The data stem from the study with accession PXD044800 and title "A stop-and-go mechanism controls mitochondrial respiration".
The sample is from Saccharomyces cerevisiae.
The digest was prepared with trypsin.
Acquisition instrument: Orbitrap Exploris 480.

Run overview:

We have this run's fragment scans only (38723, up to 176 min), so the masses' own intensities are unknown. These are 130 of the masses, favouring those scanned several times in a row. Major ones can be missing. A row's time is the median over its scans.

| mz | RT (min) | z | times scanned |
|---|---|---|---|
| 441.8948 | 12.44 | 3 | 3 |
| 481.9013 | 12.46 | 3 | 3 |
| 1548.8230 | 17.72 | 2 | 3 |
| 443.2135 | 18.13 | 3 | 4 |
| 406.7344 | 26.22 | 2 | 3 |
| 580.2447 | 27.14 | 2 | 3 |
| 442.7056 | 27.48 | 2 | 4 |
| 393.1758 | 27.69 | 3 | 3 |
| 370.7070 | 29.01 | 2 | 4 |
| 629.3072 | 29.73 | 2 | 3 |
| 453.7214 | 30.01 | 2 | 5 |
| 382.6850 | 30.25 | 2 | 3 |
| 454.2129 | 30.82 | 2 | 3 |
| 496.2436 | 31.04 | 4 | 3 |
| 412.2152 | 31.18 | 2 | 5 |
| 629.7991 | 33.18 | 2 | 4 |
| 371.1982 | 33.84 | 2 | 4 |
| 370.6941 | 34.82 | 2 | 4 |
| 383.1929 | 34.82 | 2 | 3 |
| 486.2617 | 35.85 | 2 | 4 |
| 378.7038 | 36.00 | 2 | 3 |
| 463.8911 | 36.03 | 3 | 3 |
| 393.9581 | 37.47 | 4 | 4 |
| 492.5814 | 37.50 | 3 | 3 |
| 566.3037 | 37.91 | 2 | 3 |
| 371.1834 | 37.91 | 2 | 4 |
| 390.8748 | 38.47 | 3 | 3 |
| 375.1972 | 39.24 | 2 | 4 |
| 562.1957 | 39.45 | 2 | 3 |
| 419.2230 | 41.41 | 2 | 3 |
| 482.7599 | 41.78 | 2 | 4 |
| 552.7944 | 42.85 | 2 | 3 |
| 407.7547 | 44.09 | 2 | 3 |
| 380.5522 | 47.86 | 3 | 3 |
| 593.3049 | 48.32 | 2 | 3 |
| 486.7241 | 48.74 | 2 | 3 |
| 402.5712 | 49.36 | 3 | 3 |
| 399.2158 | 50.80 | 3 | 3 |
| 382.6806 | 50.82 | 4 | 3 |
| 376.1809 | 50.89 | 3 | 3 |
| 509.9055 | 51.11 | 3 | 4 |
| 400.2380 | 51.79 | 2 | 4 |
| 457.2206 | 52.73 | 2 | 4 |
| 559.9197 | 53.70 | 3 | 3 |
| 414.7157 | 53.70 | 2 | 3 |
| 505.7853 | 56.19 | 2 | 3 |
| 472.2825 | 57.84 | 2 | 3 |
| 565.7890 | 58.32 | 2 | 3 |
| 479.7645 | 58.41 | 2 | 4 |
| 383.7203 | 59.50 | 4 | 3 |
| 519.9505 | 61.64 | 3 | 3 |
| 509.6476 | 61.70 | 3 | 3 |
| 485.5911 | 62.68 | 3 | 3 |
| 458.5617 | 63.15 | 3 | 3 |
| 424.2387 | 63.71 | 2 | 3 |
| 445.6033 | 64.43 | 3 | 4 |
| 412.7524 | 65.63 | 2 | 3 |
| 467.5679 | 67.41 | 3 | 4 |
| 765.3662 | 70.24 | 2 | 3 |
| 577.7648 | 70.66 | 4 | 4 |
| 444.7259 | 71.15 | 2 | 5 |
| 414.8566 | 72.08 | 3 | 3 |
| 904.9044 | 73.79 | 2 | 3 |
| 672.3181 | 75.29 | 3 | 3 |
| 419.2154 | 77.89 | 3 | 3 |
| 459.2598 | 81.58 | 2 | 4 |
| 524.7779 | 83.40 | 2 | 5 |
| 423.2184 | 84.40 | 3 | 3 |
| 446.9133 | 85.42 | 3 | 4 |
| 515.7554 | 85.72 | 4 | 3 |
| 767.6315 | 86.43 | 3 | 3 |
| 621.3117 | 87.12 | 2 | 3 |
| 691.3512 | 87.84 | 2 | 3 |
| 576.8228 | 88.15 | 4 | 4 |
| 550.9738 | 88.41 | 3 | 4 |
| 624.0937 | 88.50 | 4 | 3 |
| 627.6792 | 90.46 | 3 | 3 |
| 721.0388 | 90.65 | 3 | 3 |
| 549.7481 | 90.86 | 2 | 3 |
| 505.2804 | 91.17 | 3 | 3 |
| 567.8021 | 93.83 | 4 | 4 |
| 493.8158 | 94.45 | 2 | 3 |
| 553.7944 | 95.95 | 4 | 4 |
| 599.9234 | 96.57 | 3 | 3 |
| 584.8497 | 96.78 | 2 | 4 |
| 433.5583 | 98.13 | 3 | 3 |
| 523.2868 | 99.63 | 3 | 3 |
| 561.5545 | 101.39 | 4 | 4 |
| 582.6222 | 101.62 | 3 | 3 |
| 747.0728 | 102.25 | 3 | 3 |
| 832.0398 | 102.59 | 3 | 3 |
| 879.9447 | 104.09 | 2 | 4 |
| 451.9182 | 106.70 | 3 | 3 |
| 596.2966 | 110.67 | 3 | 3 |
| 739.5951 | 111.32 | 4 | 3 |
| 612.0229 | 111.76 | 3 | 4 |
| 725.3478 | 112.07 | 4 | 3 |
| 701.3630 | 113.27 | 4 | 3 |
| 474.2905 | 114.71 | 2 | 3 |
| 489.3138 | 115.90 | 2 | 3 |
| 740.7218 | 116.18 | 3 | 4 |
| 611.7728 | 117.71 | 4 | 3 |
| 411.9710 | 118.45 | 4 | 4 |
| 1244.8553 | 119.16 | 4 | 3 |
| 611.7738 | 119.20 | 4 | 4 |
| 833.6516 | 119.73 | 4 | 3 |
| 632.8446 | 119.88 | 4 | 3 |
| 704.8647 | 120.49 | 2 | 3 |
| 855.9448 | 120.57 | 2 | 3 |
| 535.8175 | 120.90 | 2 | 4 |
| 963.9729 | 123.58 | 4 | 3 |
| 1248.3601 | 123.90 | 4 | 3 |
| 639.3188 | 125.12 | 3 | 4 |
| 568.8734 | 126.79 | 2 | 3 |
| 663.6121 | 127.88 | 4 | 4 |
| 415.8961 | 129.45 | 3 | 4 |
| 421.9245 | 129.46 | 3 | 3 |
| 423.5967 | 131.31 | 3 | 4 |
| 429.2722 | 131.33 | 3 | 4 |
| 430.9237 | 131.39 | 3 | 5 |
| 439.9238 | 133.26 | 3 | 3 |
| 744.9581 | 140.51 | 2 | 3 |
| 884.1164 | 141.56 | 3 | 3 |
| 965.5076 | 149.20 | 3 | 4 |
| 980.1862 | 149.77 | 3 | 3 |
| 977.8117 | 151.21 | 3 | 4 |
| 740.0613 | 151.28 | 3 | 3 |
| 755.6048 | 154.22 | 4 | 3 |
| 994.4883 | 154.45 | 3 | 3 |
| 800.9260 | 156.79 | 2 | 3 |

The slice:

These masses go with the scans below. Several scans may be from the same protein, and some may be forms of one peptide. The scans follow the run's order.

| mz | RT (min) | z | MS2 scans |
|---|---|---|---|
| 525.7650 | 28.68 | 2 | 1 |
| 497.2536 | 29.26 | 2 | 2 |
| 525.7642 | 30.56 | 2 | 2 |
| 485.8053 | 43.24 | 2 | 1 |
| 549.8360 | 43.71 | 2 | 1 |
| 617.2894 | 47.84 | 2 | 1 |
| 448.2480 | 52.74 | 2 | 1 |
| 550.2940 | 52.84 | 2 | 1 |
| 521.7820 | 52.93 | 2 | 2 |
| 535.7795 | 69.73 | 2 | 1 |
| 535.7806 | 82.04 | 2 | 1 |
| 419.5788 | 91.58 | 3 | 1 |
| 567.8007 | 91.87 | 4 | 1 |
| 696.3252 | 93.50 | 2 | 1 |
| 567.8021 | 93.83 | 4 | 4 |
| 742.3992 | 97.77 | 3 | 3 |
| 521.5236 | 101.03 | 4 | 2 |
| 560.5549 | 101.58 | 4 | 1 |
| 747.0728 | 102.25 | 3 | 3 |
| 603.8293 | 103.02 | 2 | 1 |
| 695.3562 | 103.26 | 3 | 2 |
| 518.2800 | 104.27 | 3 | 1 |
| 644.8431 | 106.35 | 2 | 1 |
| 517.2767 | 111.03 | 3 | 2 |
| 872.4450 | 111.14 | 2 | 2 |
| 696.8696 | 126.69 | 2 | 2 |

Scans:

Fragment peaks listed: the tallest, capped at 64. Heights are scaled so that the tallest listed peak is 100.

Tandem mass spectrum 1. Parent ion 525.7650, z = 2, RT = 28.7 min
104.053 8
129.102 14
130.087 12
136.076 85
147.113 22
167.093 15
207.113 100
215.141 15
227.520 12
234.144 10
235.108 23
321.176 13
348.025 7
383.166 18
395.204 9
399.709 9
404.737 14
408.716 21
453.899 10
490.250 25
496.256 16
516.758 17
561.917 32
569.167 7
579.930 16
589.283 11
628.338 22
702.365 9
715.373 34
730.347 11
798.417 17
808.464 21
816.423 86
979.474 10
Interpreted peaks: 207.113 a2; 816.423 y7; 136.076 Y immonium; 715.373 y6; 490.250 y8++; 235.108 b2; 628.338 y5; 147.113 y1; 408.716 y7++; 383.166 internal-TSH(+57.02); 798.417 y7-H2O; 516.758 p-H2O++; 129.102 y1-H2O; 321.176 y3; 130.087 y1-NH3; 730.347 b6; 979.474 y8; 234.144 y2; 395.204 internal-SH(+57.02)L; 399.709 y7-H2O++
Best hit: AYTSH(+57.02)LSSK, probability 75%

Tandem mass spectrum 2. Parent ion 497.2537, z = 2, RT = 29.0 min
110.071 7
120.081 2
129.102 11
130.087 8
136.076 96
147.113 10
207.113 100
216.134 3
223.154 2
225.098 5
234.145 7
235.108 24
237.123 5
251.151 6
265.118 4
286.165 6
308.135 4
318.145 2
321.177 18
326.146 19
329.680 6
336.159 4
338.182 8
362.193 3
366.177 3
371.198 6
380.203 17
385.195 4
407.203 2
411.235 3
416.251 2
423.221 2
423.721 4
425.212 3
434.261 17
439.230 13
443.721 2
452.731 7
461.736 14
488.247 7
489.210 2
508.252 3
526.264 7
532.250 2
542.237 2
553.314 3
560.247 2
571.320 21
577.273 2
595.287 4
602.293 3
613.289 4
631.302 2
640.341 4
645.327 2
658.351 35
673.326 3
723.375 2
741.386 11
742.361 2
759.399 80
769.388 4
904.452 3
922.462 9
Interpreted peaks: 207.113 a2; 136.076 Y immonium; 759.399 y7; 658.351 y6; 235.108 b2; 571.320 y5; 326.146 internal-TSH; 321.177 y3; 380.203 y7++; 434.261 y4; 461.736 y8++; 439.230 internal-TSHL; 741.386 y7-H2O; 129.102 y1-H2O; 147.113 y1; 922.462 y8; 130.087 y1-NH3; 338.182 internal-SHL; 234.145 y2; 110.071 H immonium; 452.731 y8-H2O++; 488.247 p-H2O++; 286.165 y5++; 329.680 y6++; 371.198 y7-H2O++; 251.151 internal-HL; 225.098 internal-SH; 237.123 internal-YT-CO; 640.341 y6-H2O; 265.118 internal-YT; 308.135 internal-TSH-H2O; 336.159 b3; 553.314 y5-H2O; 425.212 internal-SHLS; 904.452 y8-H2O; 216.134 y2-H2O; 673.326 b6; 532.250 a5; 560.247 b5; 542.237 b5-H2O; 318.145 b3-H2O; 489.210 internal-YTSH; 416.251 y4-H2O; 223.154 internal-HL-CO
Best hit: AYTSHLSSK, probability 99%

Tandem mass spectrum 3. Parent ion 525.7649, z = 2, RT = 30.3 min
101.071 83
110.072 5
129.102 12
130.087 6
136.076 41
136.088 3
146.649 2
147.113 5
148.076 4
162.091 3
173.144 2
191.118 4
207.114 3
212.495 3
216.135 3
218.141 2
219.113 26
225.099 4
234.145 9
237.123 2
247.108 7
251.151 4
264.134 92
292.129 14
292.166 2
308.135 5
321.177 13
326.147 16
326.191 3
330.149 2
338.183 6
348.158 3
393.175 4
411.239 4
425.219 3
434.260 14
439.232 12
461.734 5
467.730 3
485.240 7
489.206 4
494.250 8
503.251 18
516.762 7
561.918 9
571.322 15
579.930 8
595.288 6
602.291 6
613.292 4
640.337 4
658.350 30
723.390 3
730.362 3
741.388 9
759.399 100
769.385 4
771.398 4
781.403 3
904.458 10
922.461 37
Compared with scan 2, the neutral mass is about 57.02 Da heavier. Recurring here: that scan's y2, y3, y4, y5, y6, y7, y8 and y8++. Shifted by that mass: that scan's b2 to 292.129, b3 to 393.175, b6 to 730.362.
Interpreted peaks: 759.399 y7; 264.134 a2; 101.071 a1; 136.076 Y immonium; 922.461 y8; 658.350 y6; 326.147 internal-TSH; 571.322 y5; 292.129 b2; 434.260 y4; 321.177 y3; 439.232 internal-TSHL; 129.102 y1-H2O; 904.458 y8-H2O; 741.388 y7-H2O; 234.145 y2; 516.762 p-H2O++; 338.183 internal-SHL; 130.087 y1-NH3; 147.113 y1; 110.072 H immonium; 461.734 y8++; 308.135 internal-TSH-H2O; 640.337 y6-H2O; 251.151 internal-HL; 489.206 internal-YTSH; 225.099 internal-SH; 393.175 b3; 730.362 b6; 216.135 y2-H2O
Best hit: (+57.02)-AYTSHLSSK, probability 85%

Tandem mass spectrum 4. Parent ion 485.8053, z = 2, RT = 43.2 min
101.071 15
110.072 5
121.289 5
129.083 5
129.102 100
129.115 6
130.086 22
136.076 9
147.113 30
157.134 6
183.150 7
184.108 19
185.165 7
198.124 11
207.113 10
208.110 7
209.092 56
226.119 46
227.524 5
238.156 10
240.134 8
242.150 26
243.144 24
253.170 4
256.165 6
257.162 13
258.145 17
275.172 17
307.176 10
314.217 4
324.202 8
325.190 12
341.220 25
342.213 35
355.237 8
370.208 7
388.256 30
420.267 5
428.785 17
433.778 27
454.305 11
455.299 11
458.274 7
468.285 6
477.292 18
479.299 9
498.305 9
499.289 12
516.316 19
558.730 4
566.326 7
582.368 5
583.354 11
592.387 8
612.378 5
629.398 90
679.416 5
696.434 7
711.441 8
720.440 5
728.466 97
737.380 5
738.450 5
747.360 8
Interpreted peaks: 129.102 y1-H2O; 728.466 y6; 629.398 y5; 226.119 b2-NH3; 342.213 b3; 388.256 y3; 147.113 y1; 242.150 internal-IQ; 341.220 internal-VIQ; 243.144 b2; 130.086 y1-NH3; 516.316 y4; 477.292 p-NH3++; 428.785 y7++; 275.172 y2; 258.145 y2-NH3; 101.071 Q immonium; 257.162 y2-H2O; 499.289 y4-NH3; 325.190 b3-NH3; 583.354 b5; 454.305 internal-VIQL; 455.299 b4; 498.305 y4-H2O; 711.441 y6-NH3; 324.202 b3-H2O; 370.208 internal-QLQ; 566.326 b5-NH3; 696.434 b6; 679.416 b6-NH3; 612.378 y5-NH3; 420.267 y7-NH3++; 314.217 a3
Best hit: NKVIQLQK, probability 99%

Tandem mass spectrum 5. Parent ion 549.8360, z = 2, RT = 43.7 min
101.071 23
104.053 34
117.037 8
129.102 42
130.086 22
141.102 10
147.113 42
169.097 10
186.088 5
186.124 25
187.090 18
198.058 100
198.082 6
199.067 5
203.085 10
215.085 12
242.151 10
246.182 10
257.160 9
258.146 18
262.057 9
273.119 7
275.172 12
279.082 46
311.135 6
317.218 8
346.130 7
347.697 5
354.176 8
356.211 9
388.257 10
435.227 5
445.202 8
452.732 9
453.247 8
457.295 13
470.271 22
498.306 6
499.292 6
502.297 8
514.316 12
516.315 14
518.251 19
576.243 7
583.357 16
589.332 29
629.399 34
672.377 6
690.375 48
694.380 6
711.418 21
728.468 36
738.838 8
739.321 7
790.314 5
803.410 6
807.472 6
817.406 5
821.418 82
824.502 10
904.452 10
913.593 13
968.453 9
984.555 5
Against scan 4, this peptide measures about 128.06 Da heavier. The peaks in common include that scan's y1, y2, y3, y4, y5 and y6. Shifted by that mass: that scan's b3 to 470.271 (b4 here), b4 to 583.357 (b5 here), b5 to 711.418 (b6 here), b6 to 824.502 (b7 here).
Interpreted peaks: 129.102 y1-H2O; 147.113 y1; 728.468 y6; 629.399 y5; 101.071 Q immonium; 130.086 y1-NH3; 470.271 b4; 711.418 b6; 258.146 y2-NH3; 583.357 b5; 516.315 y4; 457.295 y7++; 913.593 y7; 275.172 y2; 514.316 y8++; 388.257 y3; 824.502 b7; 356.211 b6++; 257.160 y2-H2O; 354.176 b3-NH3; 453.247 b4-NH3; 807.472 b7-NH3; 498.306 y4-H2O; 499.292 y4-NH3; 694.380 b6-NH3; 186.088 b2; 347.697 b6-NH3++
Best hit: ANK(+57.02)VIQLQK, probability 90%

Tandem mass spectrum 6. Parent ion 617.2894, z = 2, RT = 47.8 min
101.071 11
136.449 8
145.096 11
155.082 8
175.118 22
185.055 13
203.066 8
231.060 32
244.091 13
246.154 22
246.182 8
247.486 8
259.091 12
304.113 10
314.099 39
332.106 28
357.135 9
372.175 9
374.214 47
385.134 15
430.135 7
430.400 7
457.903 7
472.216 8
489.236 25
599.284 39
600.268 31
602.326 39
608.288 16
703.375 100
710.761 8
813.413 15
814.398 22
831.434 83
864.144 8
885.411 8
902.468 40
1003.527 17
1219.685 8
Interpreted peaks: 703.375 y6; 831.434 y7; 902.468 y8; 602.326 y5; 314.099 b3-H2O; 231.060 b2; 332.106 b3; 489.236 y4; 246.154 y2; 814.398 y7-NH3; 175.118 y1; 1003.527 y9; 608.288 p-H2O++; 385.134 b4-H2O; 813.413 y7-H2O; 244.091 internal-NE; 101.071 Q immonium; 304.113 a3; 472.216 y4-NH3; 203.066 a2
Best hit: DDTAQTINEAR, probability 99%

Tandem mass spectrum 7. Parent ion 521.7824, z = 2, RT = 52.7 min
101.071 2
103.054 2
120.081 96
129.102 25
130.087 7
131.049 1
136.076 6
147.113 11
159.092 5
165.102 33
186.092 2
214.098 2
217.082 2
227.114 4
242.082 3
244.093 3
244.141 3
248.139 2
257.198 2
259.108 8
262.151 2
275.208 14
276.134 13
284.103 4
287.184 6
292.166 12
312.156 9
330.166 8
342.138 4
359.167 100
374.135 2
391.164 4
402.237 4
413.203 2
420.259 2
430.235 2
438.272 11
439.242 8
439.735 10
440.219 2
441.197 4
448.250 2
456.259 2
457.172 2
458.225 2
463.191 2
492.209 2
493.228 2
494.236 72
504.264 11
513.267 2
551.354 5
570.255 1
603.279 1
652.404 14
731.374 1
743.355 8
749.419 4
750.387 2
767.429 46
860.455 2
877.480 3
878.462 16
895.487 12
Interpreted peaks: 120.081 F immonium; 767.429 y6; 129.102 y1-H2O; 878.462 y7-NH3; 275.208 y2; 652.404 y5; 276.134 b2; 292.166 internal-YK; 895.487 y7; 438.272 y3; 147.113 y1; 439.735 y7-NH3++; 312.156 internal-DTL-H2O; 330.166 internal-DTL; 259.108 b2-NH3; 439.242 y7-H2O++; 130.087 y1-NH3; 136.076 Y immonium; 551.354 y4; 749.419 y6-H2O; 391.164 b3; 877.480 y7-H2O; 244.093 internal-QD; 257.198 y2-H2O; 458.225 internal-QDTL; 101.071 Q immonium; 448.250 y7++; 513.267 p-NH3++; 217.082 internal-DT; 374.135 b3-NH3; 440.219 b7-NH3++; 492.209 b4; 493.228 internal-DTLY; 248.139 a2; 420.259 y3-H2O
Best hit: FQDTLYKK, probability 99%

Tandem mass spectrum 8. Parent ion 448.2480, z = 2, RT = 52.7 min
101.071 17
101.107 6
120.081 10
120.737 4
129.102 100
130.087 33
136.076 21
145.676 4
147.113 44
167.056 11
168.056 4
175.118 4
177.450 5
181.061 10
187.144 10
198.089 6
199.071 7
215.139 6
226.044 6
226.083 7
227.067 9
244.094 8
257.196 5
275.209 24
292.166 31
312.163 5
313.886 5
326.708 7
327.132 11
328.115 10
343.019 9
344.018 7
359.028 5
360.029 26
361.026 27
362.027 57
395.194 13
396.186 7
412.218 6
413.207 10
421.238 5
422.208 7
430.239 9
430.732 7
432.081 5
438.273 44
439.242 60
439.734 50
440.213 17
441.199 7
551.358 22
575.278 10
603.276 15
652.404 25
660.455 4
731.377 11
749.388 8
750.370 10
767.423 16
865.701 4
Relative to scan 7, the neutral mass is about 147.07 Da lighter. The peaks in common include scan 7's y1, y2, y3, y4, y5 and y6. Moved by the same mass: scan 7's b3 to 244.094 (b2 here).
Interpreted peaks: 129.102 y1-H2O; 439.242 p-H2O++; 439.734 p-NH3++; 147.113 y1; 438.273 y3; 130.087 y1-NH3; 292.166 internal-YK; 652.404 y5; 275.209 y2; 551.358 y4; 136.076 Y immonium; 440.213 b4-H2O; 101.071 a1; 767.423 y6; 603.276 b5-H2O; 731.377 b6-H2O; 327.132 b3-H2O; 187.144 internal-TL-CO; 328.115 b3-NH3; 227.067 b2-NH3; 244.094 b2; 749.388 b6; 226.083 b2-H2O; 326.708 y5++; 441.199 b4-NH3; 215.139 internal-TL; 101.107 K immonium; 421.238 y3-NH3; 257.196 y2-H2O
Best hit: QDTLYKK, probability 99%

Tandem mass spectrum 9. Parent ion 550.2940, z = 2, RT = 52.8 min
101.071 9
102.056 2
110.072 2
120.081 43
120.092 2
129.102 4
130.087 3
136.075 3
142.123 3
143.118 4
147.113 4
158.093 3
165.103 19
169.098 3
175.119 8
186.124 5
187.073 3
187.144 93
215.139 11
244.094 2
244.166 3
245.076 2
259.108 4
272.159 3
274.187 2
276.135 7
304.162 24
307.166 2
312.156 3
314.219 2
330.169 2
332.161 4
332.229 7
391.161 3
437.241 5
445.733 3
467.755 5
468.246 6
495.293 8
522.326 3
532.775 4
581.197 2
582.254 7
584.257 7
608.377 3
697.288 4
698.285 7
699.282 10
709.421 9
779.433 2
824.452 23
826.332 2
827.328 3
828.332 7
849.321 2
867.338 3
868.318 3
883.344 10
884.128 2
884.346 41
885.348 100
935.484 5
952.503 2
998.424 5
Against scan 7, this peptide measures about 57.02 Da heavier. The peaks in common include scan 7's b2, b3 and y1. Shifted by that mass: scan 7's y2 to 332.229, y3 to 495.293, y4 to 608.377, y5 to 709.421, y6 to 824.452.
Interpreted peaks: 120.081 F immonium; 824.452 y6; 101.071 Q immonium; 709.421 y5; 495.293 y3; 332.229 y2; 276.135 b2; 468.246 y7-NH3++; 467.755 y7-H2O++; 935.484 y7-NH3; 259.108 b2-NH3; 147.113 y1; 129.102 y1-H2O; 312.156 internal-DTL-H2O; 136.075 Y immonium; 608.377 y4; 130.087 y1-NH3; 391.161 b3; 952.503 y7; 330.169 internal-DTL; 314.219 y2-H2O
Best hit: FQDTLYK(+57.02)K, probability 90%

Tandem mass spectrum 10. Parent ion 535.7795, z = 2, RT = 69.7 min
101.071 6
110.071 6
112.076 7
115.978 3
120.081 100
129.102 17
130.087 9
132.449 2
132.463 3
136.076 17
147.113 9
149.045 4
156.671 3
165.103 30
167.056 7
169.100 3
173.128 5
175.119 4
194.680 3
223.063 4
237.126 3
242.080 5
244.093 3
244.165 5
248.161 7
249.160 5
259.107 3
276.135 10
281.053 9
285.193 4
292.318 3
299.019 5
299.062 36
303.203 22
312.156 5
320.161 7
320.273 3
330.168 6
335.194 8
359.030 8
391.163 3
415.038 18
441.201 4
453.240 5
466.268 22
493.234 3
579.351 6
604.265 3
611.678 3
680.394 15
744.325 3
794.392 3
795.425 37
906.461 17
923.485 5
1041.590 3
Compared with scan 7, the neutral mass is about 27.99 Da heavier. Recurring here: that scan's b2, b3 and y1. Moved by the same mass: that scan's y2 to 303.203, y3 to 466.268, y4 to 579.351, y5 to 680.394, y6 to 795.425.
Interpreted peaks: 120.081 F immonium; 795.425 y6; 303.203 y2; 466.268 y3; 129.102 y1-H2O; 906.461 y7-NH3; 136.076 Y immonium; 680.394 y5; 276.135 b2; 147.113 y1; 130.087 y1-NH3; 320.161 internal-YK(+27.99); 101.071 Q immonium; 330.168 internal-DTL; 579.351 y4; 923.485 y7; 312.156 internal-DTL-H2O; 453.240 y7-H2O++; 285.193 y2-H2O; 259.107 b2-NH3; 493.234 internal-DTLY; 244.093 internal-QD; 391.163 b3
Best hit: FQDTLYK(+27.99)K, probability 90%

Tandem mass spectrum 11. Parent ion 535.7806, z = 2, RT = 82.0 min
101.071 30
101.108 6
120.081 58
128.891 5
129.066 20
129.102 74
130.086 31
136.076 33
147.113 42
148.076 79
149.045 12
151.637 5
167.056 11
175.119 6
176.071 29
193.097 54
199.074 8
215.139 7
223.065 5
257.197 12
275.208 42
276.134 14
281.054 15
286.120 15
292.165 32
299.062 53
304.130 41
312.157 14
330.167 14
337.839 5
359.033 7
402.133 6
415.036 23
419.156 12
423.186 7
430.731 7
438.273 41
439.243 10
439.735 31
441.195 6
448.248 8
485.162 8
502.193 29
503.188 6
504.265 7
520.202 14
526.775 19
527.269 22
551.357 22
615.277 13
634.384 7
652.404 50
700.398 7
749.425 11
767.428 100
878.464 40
Compared with scan 7, this peptide measures about 28.00 Da heavier. The peaks in common include scan 7's y1, y2, y3, y4, y5, y6 and y7++. Shifted by that mass: that scan's b2 to 304.130, b3 to 419.156, b4 to 520.202.
Interpreted peaks: 767.428 y6; 148.076 a1; 129.102 y1-H2O; 120.081 F immonium; 652.404 y5; 147.113 y1; 275.208 y2; 304.130 b2; 438.273 y3; 878.464 y7-NH3; 136.076 Y immonium; 292.165 internal-YK; 130.086 y1-NH3; 439.735 y7-NH3++; 101.071 Q immonium; 502.193 b4-H2O; 176.071 b1; 551.357 y4; 527.269 p-NH3++; 526.775 p-H2O++; 286.120 b2-H2O; 312.157 internal-DTL-H2O; 276.134 a2; 520.202 b4; 330.167 internal-DTL; 615.277 b5-H2O; 257.197 y2-H2O; 419.156 b3; 749.425 y6-H2O; 439.243 y7-H2O++; 448.248 y7++; 215.139 internal-TL; 101.108 K immonium; 402.133 b3-NH3
Best hit: (+27.99)-FQDTLYKK, probability 90%

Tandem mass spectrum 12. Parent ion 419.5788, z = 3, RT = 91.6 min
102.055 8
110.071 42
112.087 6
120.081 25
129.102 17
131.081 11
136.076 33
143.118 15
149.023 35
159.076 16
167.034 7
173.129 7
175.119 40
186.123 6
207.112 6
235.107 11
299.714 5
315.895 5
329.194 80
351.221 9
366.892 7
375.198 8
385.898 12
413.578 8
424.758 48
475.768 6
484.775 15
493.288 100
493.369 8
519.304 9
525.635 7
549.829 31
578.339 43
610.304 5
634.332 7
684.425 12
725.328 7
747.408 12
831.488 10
Interpreted peaks: 493.288 y8++; 329.194 y8+++; 424.758 y7++; 578.339 y10++; 110.071 H immonium; 175.119 y1; 549.829 y9++; 120.081 F immonium; 159.076 b2; 484.775 y8-NH3++; 385.898 y10+++; 131.081 a2; 831.488 y7-NH3; 351.221 y6++; 413.578 p-H2O+++; 112.087 R-NH3 immonium
Best hit: TGLHFGRLSLR, probability 99%

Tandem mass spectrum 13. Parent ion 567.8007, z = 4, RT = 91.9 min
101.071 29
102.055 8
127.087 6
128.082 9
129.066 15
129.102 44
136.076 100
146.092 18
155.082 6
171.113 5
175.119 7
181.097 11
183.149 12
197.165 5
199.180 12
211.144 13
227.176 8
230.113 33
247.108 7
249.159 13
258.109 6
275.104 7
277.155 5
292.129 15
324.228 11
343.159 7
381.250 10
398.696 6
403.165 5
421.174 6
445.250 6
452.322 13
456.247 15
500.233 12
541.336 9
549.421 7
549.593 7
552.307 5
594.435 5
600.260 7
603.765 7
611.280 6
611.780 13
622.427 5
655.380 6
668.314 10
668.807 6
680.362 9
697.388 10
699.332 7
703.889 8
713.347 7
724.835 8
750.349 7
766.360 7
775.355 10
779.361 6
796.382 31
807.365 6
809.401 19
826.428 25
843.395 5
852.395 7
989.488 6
Interpreted peaks: 230.113 y2; 796.382 y7; 452.322 b4; 324.228 internal-IPL; 775.355 y13++; 381.250 internal-PLLG; 680.362 b18+++; 102.055 E immonium; 724.835 y12++; 699.332 y6; 549.593 y14+++; 852.395 y15++; 766.360 y13-H2O++; 779.361 y7-NH3; 398.696 y7++; 843.395 y15-H2O++; 622.427 b6; 594.435 a6
Best hit: KIPLLGPTLEDH(+57.02)TPPEDKPN, probability 30%

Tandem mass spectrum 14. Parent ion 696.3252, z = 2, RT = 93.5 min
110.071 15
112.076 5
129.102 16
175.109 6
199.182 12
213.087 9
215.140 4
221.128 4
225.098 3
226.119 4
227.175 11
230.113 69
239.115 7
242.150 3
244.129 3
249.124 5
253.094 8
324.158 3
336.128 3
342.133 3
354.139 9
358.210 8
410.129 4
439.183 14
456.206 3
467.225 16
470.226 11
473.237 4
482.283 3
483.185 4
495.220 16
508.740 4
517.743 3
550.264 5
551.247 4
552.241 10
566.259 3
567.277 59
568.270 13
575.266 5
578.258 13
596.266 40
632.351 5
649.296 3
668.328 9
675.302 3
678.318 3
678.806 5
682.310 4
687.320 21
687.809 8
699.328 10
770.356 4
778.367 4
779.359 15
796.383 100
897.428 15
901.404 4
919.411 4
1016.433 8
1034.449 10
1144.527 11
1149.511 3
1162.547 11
Interpreted peaks: 796.383 y7; 230.113 y2; 567.277 internal-PPEDK; 596.266 b5; 687.320 p-H2O++; 495.220 b4; 467.225 a4; 779.359 y7-NH3; 110.071 H immonium; 897.428 y8; 439.183 internal-PPED; 568.270 a5; 578.258 b5-H2O; 1144.527 b10-H2O; 1162.547 b10; 470.226 internal-PEDK; 699.328 y6; 1034.449 b9; 354.139 internal-DHT; 213.087 y2-NH3; 253.094 internal-DH; 358.210 y3; 1016.433 b9-H2O; 687.809 p-NH3++; 239.115 internal-HT; 575.266 y10++; 901.404 b8-H2O; 778.367 y7-H2O; 682.310 y6-NH3; 919.411 b8; 473.237 y4; 215.140 a2; 483.185 internal-EDHT; 508.740 y9-H2O++; 517.743 y9++; 566.259 y10-H2O++; 675.302 b6-H2O; 244.129 internal-DK; 336.128 internal-DHT-H2O; 225.098 internal-DH-CO; 456.206 y4-NH3; 1149.511 y10; 324.158 internal-PPE
Best hit: LEDHTPPEDKPN, probability 99%

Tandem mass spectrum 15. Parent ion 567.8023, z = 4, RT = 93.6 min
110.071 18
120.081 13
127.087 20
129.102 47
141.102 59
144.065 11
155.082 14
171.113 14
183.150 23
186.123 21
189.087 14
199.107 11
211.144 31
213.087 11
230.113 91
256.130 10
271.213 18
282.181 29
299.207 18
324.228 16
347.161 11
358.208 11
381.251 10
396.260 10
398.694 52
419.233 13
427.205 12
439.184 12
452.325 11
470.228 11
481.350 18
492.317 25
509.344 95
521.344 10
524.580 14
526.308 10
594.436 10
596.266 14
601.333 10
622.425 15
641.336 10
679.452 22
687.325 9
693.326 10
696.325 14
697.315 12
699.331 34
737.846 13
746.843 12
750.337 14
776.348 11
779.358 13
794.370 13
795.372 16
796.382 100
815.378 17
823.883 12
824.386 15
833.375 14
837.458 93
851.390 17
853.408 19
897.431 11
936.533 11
Compared with scan 14, this peptide measures about 876.54 Da heavier. Recurring here: that scan's y2, y3, y6, y7 and y8.
Interpreted peaks: 796.382 y7; 509.344 b4; 230.113 y2; 141.102 b2-H2O++; 398.694 y7++; 699.331 y6; 211.144 internal-IP; 282.181 b2-NH3; 492.317 b4-NH3; 183.150 internal-IP-CO; 679.452 b6; 127.087 internal-GP-CO; 299.207 b2; 110.071 H immonium; 481.350 a4; 271.213 a2; 815.378 y15-NH3++; 795.372 y14++; 324.228 internal-IPL; 622.425 b5; 824.386 y15++ M+1; 171.113 internal-LG; 155.082 internal-GP; 696.325 y12++; 779.358 y7-NH3; 737.846 y13-H2O++; 439.184 internal-PPED; 823.883 y15++; 746.843 y13++; 470.228 internal-PEDK; 199.107 internal-PT; 213.087 y2-NH3; 897.431 y8; 358.208 y3; 594.436 a5; 256.130 internal-GPT; 381.251 internal-PLLG; 396.260 b3; 687.325 y12-H2O++
Best hit: K(+57.02)IPLLGPTLEDHTPPEDKPN, probability 65%; (+57.02)-KIPLLGPTLEDHTPPEDKPN, probability 20%
The peaks do not settle the modification site.

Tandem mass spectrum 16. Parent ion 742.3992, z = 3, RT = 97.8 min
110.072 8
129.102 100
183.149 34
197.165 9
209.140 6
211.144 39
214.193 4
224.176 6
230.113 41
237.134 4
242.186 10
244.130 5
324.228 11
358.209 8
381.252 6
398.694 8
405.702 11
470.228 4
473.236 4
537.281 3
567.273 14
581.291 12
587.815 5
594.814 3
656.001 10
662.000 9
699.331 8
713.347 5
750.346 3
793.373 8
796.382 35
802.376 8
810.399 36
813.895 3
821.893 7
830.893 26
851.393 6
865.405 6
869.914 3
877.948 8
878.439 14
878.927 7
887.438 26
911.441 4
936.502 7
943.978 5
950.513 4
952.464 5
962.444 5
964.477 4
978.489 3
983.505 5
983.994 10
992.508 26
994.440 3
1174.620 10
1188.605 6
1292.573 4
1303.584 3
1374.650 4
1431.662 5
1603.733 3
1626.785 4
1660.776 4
Interpreted peaks: no ion series assigned
Best hit: not identified

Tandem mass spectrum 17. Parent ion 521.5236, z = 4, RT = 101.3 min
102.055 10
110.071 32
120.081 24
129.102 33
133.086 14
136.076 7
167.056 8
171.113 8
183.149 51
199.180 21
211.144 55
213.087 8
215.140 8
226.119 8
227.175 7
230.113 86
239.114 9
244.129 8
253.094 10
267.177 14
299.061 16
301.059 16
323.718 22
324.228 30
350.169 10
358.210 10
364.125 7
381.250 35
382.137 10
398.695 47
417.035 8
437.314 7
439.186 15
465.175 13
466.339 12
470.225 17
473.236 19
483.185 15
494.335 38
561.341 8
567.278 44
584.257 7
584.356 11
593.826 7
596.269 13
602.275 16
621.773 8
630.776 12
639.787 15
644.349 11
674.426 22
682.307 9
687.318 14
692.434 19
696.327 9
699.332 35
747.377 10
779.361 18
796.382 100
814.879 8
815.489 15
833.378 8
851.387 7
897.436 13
Compared with scan 14, the neutral mass is about 691.43 Da heavier. Recurring here: that scan's y2, y3, y4, y6, y7 and y8.
Interpreted peaks: 796.382 y7; 230.113 y2; 211.144 b2; 183.149 a2; 398.695 y7++; 567.278 internal-PPEDK; 494.335 b5; 699.332 y6; 381.250 internal-PLLG; 110.071 H immonium; 324.228 b3; 674.426 b7-H2O; 199.180 internal-LL-CO; 473.236 y4; 692.434 b7; 779.361 y7-NH3; 470.225 internal-PEDK; 602.275 y5; 483.185 internal-EDHT; 439.186 internal-PPED; 639.787 y11++; 687.318 y12-H2O++; 897.436 y8; 630.776 y11-H2O++; 466.339 a5; 644.349 b12++; 382.137 internal-EDH; 102.055 E immonium; 350.169 y6++; 253.094 internal-DH; 358.210 y3; 682.307 y6-NH3; 696.327 y12++; 239.114 internal-HT; 215.140 internal-TL; 244.129 internal-DK; 171.113 internal-LG; 213.087 y2-NH3; 814.879 y15-H2O++; 227.175 internal-LL; 593.826 b11++; 364.125 internal-EDH-H2O; 437.314 b4
Best hit: IPLLGPTLEDHTPPEDKPN, probability 98%

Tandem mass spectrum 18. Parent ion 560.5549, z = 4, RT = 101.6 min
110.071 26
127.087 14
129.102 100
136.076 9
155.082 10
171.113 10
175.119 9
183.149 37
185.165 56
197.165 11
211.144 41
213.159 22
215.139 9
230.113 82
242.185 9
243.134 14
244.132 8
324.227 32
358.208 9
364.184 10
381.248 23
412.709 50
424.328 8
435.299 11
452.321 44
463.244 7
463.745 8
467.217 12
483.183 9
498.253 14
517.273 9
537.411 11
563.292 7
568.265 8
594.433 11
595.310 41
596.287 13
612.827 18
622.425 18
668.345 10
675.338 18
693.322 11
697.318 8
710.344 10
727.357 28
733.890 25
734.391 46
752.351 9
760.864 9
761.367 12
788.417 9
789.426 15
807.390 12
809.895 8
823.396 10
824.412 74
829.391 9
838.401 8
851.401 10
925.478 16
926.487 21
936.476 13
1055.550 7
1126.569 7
Interpreted peaks: no ion series assigned
Best hit: none found

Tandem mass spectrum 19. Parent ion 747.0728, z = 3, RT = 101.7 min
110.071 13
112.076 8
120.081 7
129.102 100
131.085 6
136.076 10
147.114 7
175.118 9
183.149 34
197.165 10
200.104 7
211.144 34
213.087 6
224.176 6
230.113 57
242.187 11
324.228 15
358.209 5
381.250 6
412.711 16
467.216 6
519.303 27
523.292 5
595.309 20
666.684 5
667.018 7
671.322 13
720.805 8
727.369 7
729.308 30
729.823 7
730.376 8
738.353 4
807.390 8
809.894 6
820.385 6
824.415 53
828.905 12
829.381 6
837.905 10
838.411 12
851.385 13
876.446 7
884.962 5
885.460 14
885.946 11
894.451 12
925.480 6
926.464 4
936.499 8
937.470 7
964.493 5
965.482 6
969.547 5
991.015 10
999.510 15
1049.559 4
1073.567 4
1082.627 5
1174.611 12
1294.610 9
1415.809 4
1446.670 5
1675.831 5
Interpreted peaks: no ion series assigned
Best hit: no reliable match

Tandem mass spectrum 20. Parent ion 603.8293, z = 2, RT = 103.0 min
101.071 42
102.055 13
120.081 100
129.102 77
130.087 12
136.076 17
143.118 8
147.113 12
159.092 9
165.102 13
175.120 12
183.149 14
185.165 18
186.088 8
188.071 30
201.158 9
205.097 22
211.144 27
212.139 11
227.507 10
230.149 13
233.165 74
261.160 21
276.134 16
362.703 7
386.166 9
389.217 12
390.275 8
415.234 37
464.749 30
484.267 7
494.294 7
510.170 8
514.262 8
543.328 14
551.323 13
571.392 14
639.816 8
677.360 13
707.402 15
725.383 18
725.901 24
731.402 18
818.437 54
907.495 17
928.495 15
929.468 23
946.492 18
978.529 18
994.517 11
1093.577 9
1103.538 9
Interpreted peaks: 120.081 F immonium; 233.165 a2; 818.437 y7; 101.071 Q immonium; 415.234 y3; 464.749 y8-H2O++; 211.144 internal-PL; 929.468 y8-NH3; 205.097 y1; 261.160 b2; 946.492 y8; 731.402 y6; 276.134 internal-FQ; 928.495 y8-H2O; 183.149 internal-PL-CO; 543.328 y4; 230.149 internal-TK; 389.217 b3; 212.139 internal-TK-H2O; 1093.577 y9; 159.092 W immonium
Best hit: IFQSSTKPLW, probability 99%

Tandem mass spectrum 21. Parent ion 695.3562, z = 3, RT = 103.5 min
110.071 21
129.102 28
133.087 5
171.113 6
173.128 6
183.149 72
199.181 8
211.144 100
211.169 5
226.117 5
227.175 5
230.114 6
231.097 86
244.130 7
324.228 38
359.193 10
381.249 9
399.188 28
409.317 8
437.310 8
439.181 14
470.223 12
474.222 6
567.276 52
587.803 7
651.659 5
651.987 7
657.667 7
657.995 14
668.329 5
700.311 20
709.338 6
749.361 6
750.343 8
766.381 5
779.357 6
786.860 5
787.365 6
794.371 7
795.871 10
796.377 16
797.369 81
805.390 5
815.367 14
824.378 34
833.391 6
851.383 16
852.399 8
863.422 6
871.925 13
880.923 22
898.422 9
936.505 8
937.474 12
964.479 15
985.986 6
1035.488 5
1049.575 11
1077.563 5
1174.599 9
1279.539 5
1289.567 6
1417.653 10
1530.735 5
Relative to scan 17, the neutral mass is about 0.98 Da heavier. The peaks in common include that scan's b2, b3 and b4. Shifted by that mass: that scan's y2 to 231.097, y3 to 359.193, y4 to 474.222, y6 to 700.311, y7 to 797.369.
Interpreted peaks: 211.144 b2; 231.097 y2; 797.369 y7; 183.149 a2; 567.276 internal-PPEDK; 324.228 b3; 824.378 y15++; 399.188 y7++; 880.923 y16++; 110.071 H immonium; 700.311 y6; 796.377 y14++ M+1; 815.367 y15-H2O++; 439.181 internal-PPED; 871.925 y16-H2O++; 470.223 internal-PEDK; 937.474 y17++; 1049.575 b10; 359.193 y3; 795.871 y14++; 381.249 internal-PLLG; 898.422 y8; 199.181 internal-LL-CO; 437.310 b4; 409.317 a4; 244.130 internal-DK; 863.422 b16++; 787.365 y14-NH3++; 779.357 y7-H2O; 474.222 y4; 985.986 y18++; 171.113 internal-LG; 786.860 y14-H2O++; 227.175 internal-LL; 1035.488 y9; 1279.539 y11
Best hit: IPLLGPTLEDHTPPEDKPN(+0.98), probability 98%

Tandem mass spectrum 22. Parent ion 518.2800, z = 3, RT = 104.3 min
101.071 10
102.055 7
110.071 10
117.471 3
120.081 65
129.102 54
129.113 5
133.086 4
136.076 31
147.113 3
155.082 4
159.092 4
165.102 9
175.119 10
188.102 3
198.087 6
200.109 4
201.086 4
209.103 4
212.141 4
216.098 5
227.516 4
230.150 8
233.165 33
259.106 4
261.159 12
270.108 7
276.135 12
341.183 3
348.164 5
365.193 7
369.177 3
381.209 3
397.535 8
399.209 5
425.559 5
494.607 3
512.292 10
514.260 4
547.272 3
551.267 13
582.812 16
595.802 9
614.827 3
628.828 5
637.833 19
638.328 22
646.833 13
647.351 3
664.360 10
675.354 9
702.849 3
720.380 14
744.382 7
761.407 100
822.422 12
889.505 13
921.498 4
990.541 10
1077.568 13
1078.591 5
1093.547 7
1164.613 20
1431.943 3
Compared with scan 20, this peptide measures about 346.17 Da heavier. The peaks in common include that scan's b2. Shifted by that mass: that scan's y1 to 551.267 (y3 here), y3 to 761.407 (y5 here), y4 to 889.505 (y6 here), y6 to 1077.568 (y8 here), y7 to 1164.613 (y9 here).
Interpreted peaks: 761.407 y5; 120.081 F immonium; 233.165 a2; 638.328 y10-NH3++; 1164.613 y9; 637.833 y10-H2O++; 582.812 y9++; 720.380 y11++; 1077.568 y8; 551.267 y3; 889.505 y6; 646.833 y10++; 276.135 y3++; 261.159 b2; 101.071 Q immonium; 990.541 y7; 664.360 y4; 175.119 y1; 230.150 internal-TK; 744.382 y5-NH3; 365.193 y2; 198.087 internal-QS-H2O; 216.098 internal-QS; 129.113 R immonium; 348.164 y2-NH3; 212.141 internal-TK-H2O; 159.092 W immonium; 381.209 y5++; 188.102 internal-QS-CO
Best hit: IFQSSTKPLWW(+3.99)R, probability 90%

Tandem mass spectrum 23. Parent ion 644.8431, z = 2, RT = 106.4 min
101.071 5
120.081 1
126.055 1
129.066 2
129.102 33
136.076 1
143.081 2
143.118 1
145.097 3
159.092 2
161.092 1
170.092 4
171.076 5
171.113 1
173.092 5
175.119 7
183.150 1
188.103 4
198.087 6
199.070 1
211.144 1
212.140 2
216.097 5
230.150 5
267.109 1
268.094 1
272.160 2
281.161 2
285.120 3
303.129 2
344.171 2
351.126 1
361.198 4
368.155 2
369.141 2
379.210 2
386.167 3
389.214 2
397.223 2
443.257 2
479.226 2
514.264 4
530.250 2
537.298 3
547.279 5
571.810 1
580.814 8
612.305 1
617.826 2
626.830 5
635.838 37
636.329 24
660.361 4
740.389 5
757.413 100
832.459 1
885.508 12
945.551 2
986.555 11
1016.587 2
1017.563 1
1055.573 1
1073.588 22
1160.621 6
Interpreted peaks: 757.413 y5; 635.838 p-H2O++; 636.329 p-NH3++; 1073.588 y8; 885.508 y6; 986.555 y7; 580.814 y9++; 175.119 y1; 1160.621 y9; 198.087 b2-H2O; 547.279 y3; 230.150 internal-TK; 740.389 y5-NH3; 216.097 b2; 101.071 a1; 514.264 b5-H2O; 660.361 y4; 188.103 a2; 361.198 y2; 537.298 y8++; 285.120 b3-H2O; 386.167 b4-H2O; 443.257 y6++; 159.092 W immonium; 397.223 internal-PLW; 344.171 y2-NH3; 212.140 internal-TK-H2O; 379.210 y5++; 530.250 y3-NH3; 303.129 b3; 199.070 b2-NH3; 211.144 internal-PL; 571.810 y9-H2O++; 1055.573 y8-H2O; 183.150 internal-PL-CO
Best hit: QSSTKPLWWR, probability 99%

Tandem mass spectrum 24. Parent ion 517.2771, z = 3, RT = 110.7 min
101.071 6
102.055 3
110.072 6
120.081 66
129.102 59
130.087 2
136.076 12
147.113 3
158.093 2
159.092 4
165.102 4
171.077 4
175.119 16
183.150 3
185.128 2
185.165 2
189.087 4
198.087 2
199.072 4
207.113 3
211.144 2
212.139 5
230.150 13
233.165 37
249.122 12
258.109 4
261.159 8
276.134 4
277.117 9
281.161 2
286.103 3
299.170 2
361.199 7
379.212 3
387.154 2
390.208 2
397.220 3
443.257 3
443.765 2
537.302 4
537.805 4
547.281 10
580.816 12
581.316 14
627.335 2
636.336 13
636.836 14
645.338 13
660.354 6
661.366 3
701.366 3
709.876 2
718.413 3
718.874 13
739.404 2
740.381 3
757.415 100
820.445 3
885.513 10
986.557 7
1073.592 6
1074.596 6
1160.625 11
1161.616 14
Against scan 22, this peptide measures about 3.01 Da lighter. Shared peaks include scan 22's b2 and y1. Shifted by that mass, divided by the ion's charge: scan 22's y10++ to 645.338, y11++ to 718.874.
Interpreted peaks: 757.415 y5; 120.081 F immonium; 233.165 a2; 175.119 y1; 581.316 y9++ M+1; 636.836 y10-H2O++ M+1; 230.150 internal-TK; 718.874 y11++; 645.338 y10++; 636.336 y10-H2O++; 249.122 internal-FQ(+0.98)-CO; 580.816 y9++; 1160.625 y9; 885.513 y6; 547.281 y3; 277.117 internal-FQ(+0.98); 261.159 b2; 986.557 y7; 361.199 y2; 1074.596 y8 M+1; 660.354 y4; 1073.592 y8; 212.139 internal-TK-H2O; 537.805 y8++ M+1; 171.077 internal-ST-H2O; 537.302 y8++; 159.092 W immonium; 189.087 internal-ST; 379.212 y5++; 740.381 y5-NH3; 183.150 internal-PL-CO; 443.257 y6++; 158.093 y1-NH3; 709.876 y11-H2O++; 390.208 b3; 211.144 internal-PL
Best hit: IFQ(+0.98)SSTKPLWWR, probability 99%

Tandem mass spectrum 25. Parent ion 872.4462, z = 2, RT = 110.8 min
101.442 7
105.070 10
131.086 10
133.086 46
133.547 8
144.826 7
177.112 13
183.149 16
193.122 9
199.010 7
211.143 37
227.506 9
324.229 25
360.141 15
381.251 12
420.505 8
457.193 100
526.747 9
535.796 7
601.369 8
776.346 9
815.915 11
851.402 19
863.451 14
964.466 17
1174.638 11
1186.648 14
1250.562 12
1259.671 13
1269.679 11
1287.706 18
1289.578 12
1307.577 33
Relative to scan 17, the neutral mass is about 339.19 Da lighter. Shared peaks include scan 17's b2 and b3. Moved by the same mass: that scan's y6 to 360.141 (y3 here), y7 to 457.193 (y4 here).
Interpreted peaks: 457.193 y4; 211.143 b2; 1307.577 y12; 324.229 b3; 1287.706 b12; 183.149 a2; 360.141 y3; 1186.648 b11; 1250.562 y11; 1289.578 y12-H2O; 381.251 internal-PLLG; 1269.679 b12-H2O
Best hit: IPLLGPTLEDHTPPED, probability 99%

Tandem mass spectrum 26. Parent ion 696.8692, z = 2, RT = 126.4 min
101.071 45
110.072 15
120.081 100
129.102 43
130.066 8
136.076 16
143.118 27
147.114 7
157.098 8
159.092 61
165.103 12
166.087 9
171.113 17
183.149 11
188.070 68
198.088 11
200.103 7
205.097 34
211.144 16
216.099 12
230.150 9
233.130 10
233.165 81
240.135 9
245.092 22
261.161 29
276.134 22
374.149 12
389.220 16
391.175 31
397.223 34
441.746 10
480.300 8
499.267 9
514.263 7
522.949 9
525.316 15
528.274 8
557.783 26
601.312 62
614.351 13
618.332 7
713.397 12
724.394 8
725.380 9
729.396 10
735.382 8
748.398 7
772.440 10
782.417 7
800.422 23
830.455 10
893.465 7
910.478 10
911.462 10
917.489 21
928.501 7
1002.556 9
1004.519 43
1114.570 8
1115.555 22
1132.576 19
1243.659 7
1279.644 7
Relative to scan 20, the neutral mass is about 186.08 Da heavier. The peaks in common include scan 20's b2, b3 and y1. Shifted by that mass: scan 20's y3 to 601.312 (y4 here), y6 to 917.489 (y7 here), y7 to 1004.519 (y8 here), y8 to 1132.576 (y9 here), y9 to 1279.644 (y10 here).
Interpreted peaks: 120.081 F immonium; 233.165 a2; 601.312 y4; 159.092 W immonium; 101.071 Q immonium; 1004.519 y8; 205.097 y1; 397.223 internal-PLW; 391.175 y2; 261.161 b2; 557.783 y9-H2O++; 276.134 internal-FQ; 1115.555 y9-NH3; 917.489 y7; 1132.576 y9; 211.144 internal-PL; 389.220 b3; 525.316 internal-KPLW; 216.099 internal-QS; 183.149 internal-PL-CO; 198.088 internal-QS-H2O; 830.455 y6; 1002.556 b9; 230.150 internal-TK; 1114.570 y9-H2O; 1279.644 y10
Best hit: IFQSSTKPLWW, probability 99%

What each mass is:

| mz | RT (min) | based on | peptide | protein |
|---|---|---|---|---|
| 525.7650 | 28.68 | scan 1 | AYTSH(+57.02)LSSK (uncertain) | QCR10, if the peptide is right |
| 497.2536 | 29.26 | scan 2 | AYTSHLSSK | QCR10 |
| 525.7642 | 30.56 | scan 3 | (+57.02)-AYTSHLSSK | QCR10 |
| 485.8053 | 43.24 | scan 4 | NKVIQLQK | COX7 |
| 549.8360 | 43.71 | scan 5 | ANK(+57.02)VIQLQK | COX7 |
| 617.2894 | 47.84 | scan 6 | DDTAQTINEAR | PMA2 |
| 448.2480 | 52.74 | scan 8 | QDTLYKK | QCR10 |
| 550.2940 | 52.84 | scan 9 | FQDTLYK(+57.02)K | QCR10 |
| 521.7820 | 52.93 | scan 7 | FQDTLYKK | QCR10 |
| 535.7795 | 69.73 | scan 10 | FQDTLYK(+27.99)K | QCR10 |
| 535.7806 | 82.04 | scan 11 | (+27.99)-FQDTLYKK | QCR10 |
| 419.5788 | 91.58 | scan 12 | TGLHFGRLSLR | QCR10 |
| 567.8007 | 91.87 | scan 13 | KIPLLGPTLEDH(+57.02)TPPEDKPN (only a guess) | QCR10, if the peptide is right |
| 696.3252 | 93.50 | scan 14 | LEDHTPPEDKPN | QCR10 |
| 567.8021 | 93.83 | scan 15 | K(+57.02)IPLLGPTLEDHTPPEDKPN (site uncertain) | QCR10 |
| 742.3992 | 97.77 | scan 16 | unassigned | - |
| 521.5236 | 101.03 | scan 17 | IPLLGPTLEDHTPPEDKPN | QCR10 |
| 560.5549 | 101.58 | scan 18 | unassigned | - |
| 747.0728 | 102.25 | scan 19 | unassigned | - |
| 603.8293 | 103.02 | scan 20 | IFQSSTKPLW | COX7 |
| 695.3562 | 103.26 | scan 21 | IPLLGPTLEDHTPPEDKPN(+0.98) | QCR10 |
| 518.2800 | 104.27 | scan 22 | IFQSSTKPLWW(+3.99)R | COX7 |
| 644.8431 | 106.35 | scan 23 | QSSTKPLWWR | COX7 |
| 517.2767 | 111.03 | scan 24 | IFQ(+0.98)SSTKPLWWR | COX7 |
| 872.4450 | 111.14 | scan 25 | IPLLGPTLEDHTPPED | QCR10 |
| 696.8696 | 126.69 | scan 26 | IFQSSTKPLWW | COX7 |

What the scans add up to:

- Scans 2, 3, 7, 8, 9, 10, 11, 12, 14, 15, 17, 21 and 25: 8 peptides of Cytochrome b-c1 complex subunit 10, mitochondrial (QCR10, P37299). These scans cover residues 2-21 and 51-77 of its 77 residues. Scans 1 and 13 may belong here too.
- Scans 4, 5, 20, 22, 23, 24 and 26: 6 peptides of Cytochrome c oxidase subunit 7, mitochondrial (COX7, P10174). These scans cover residues 2-22 of its 60 residues.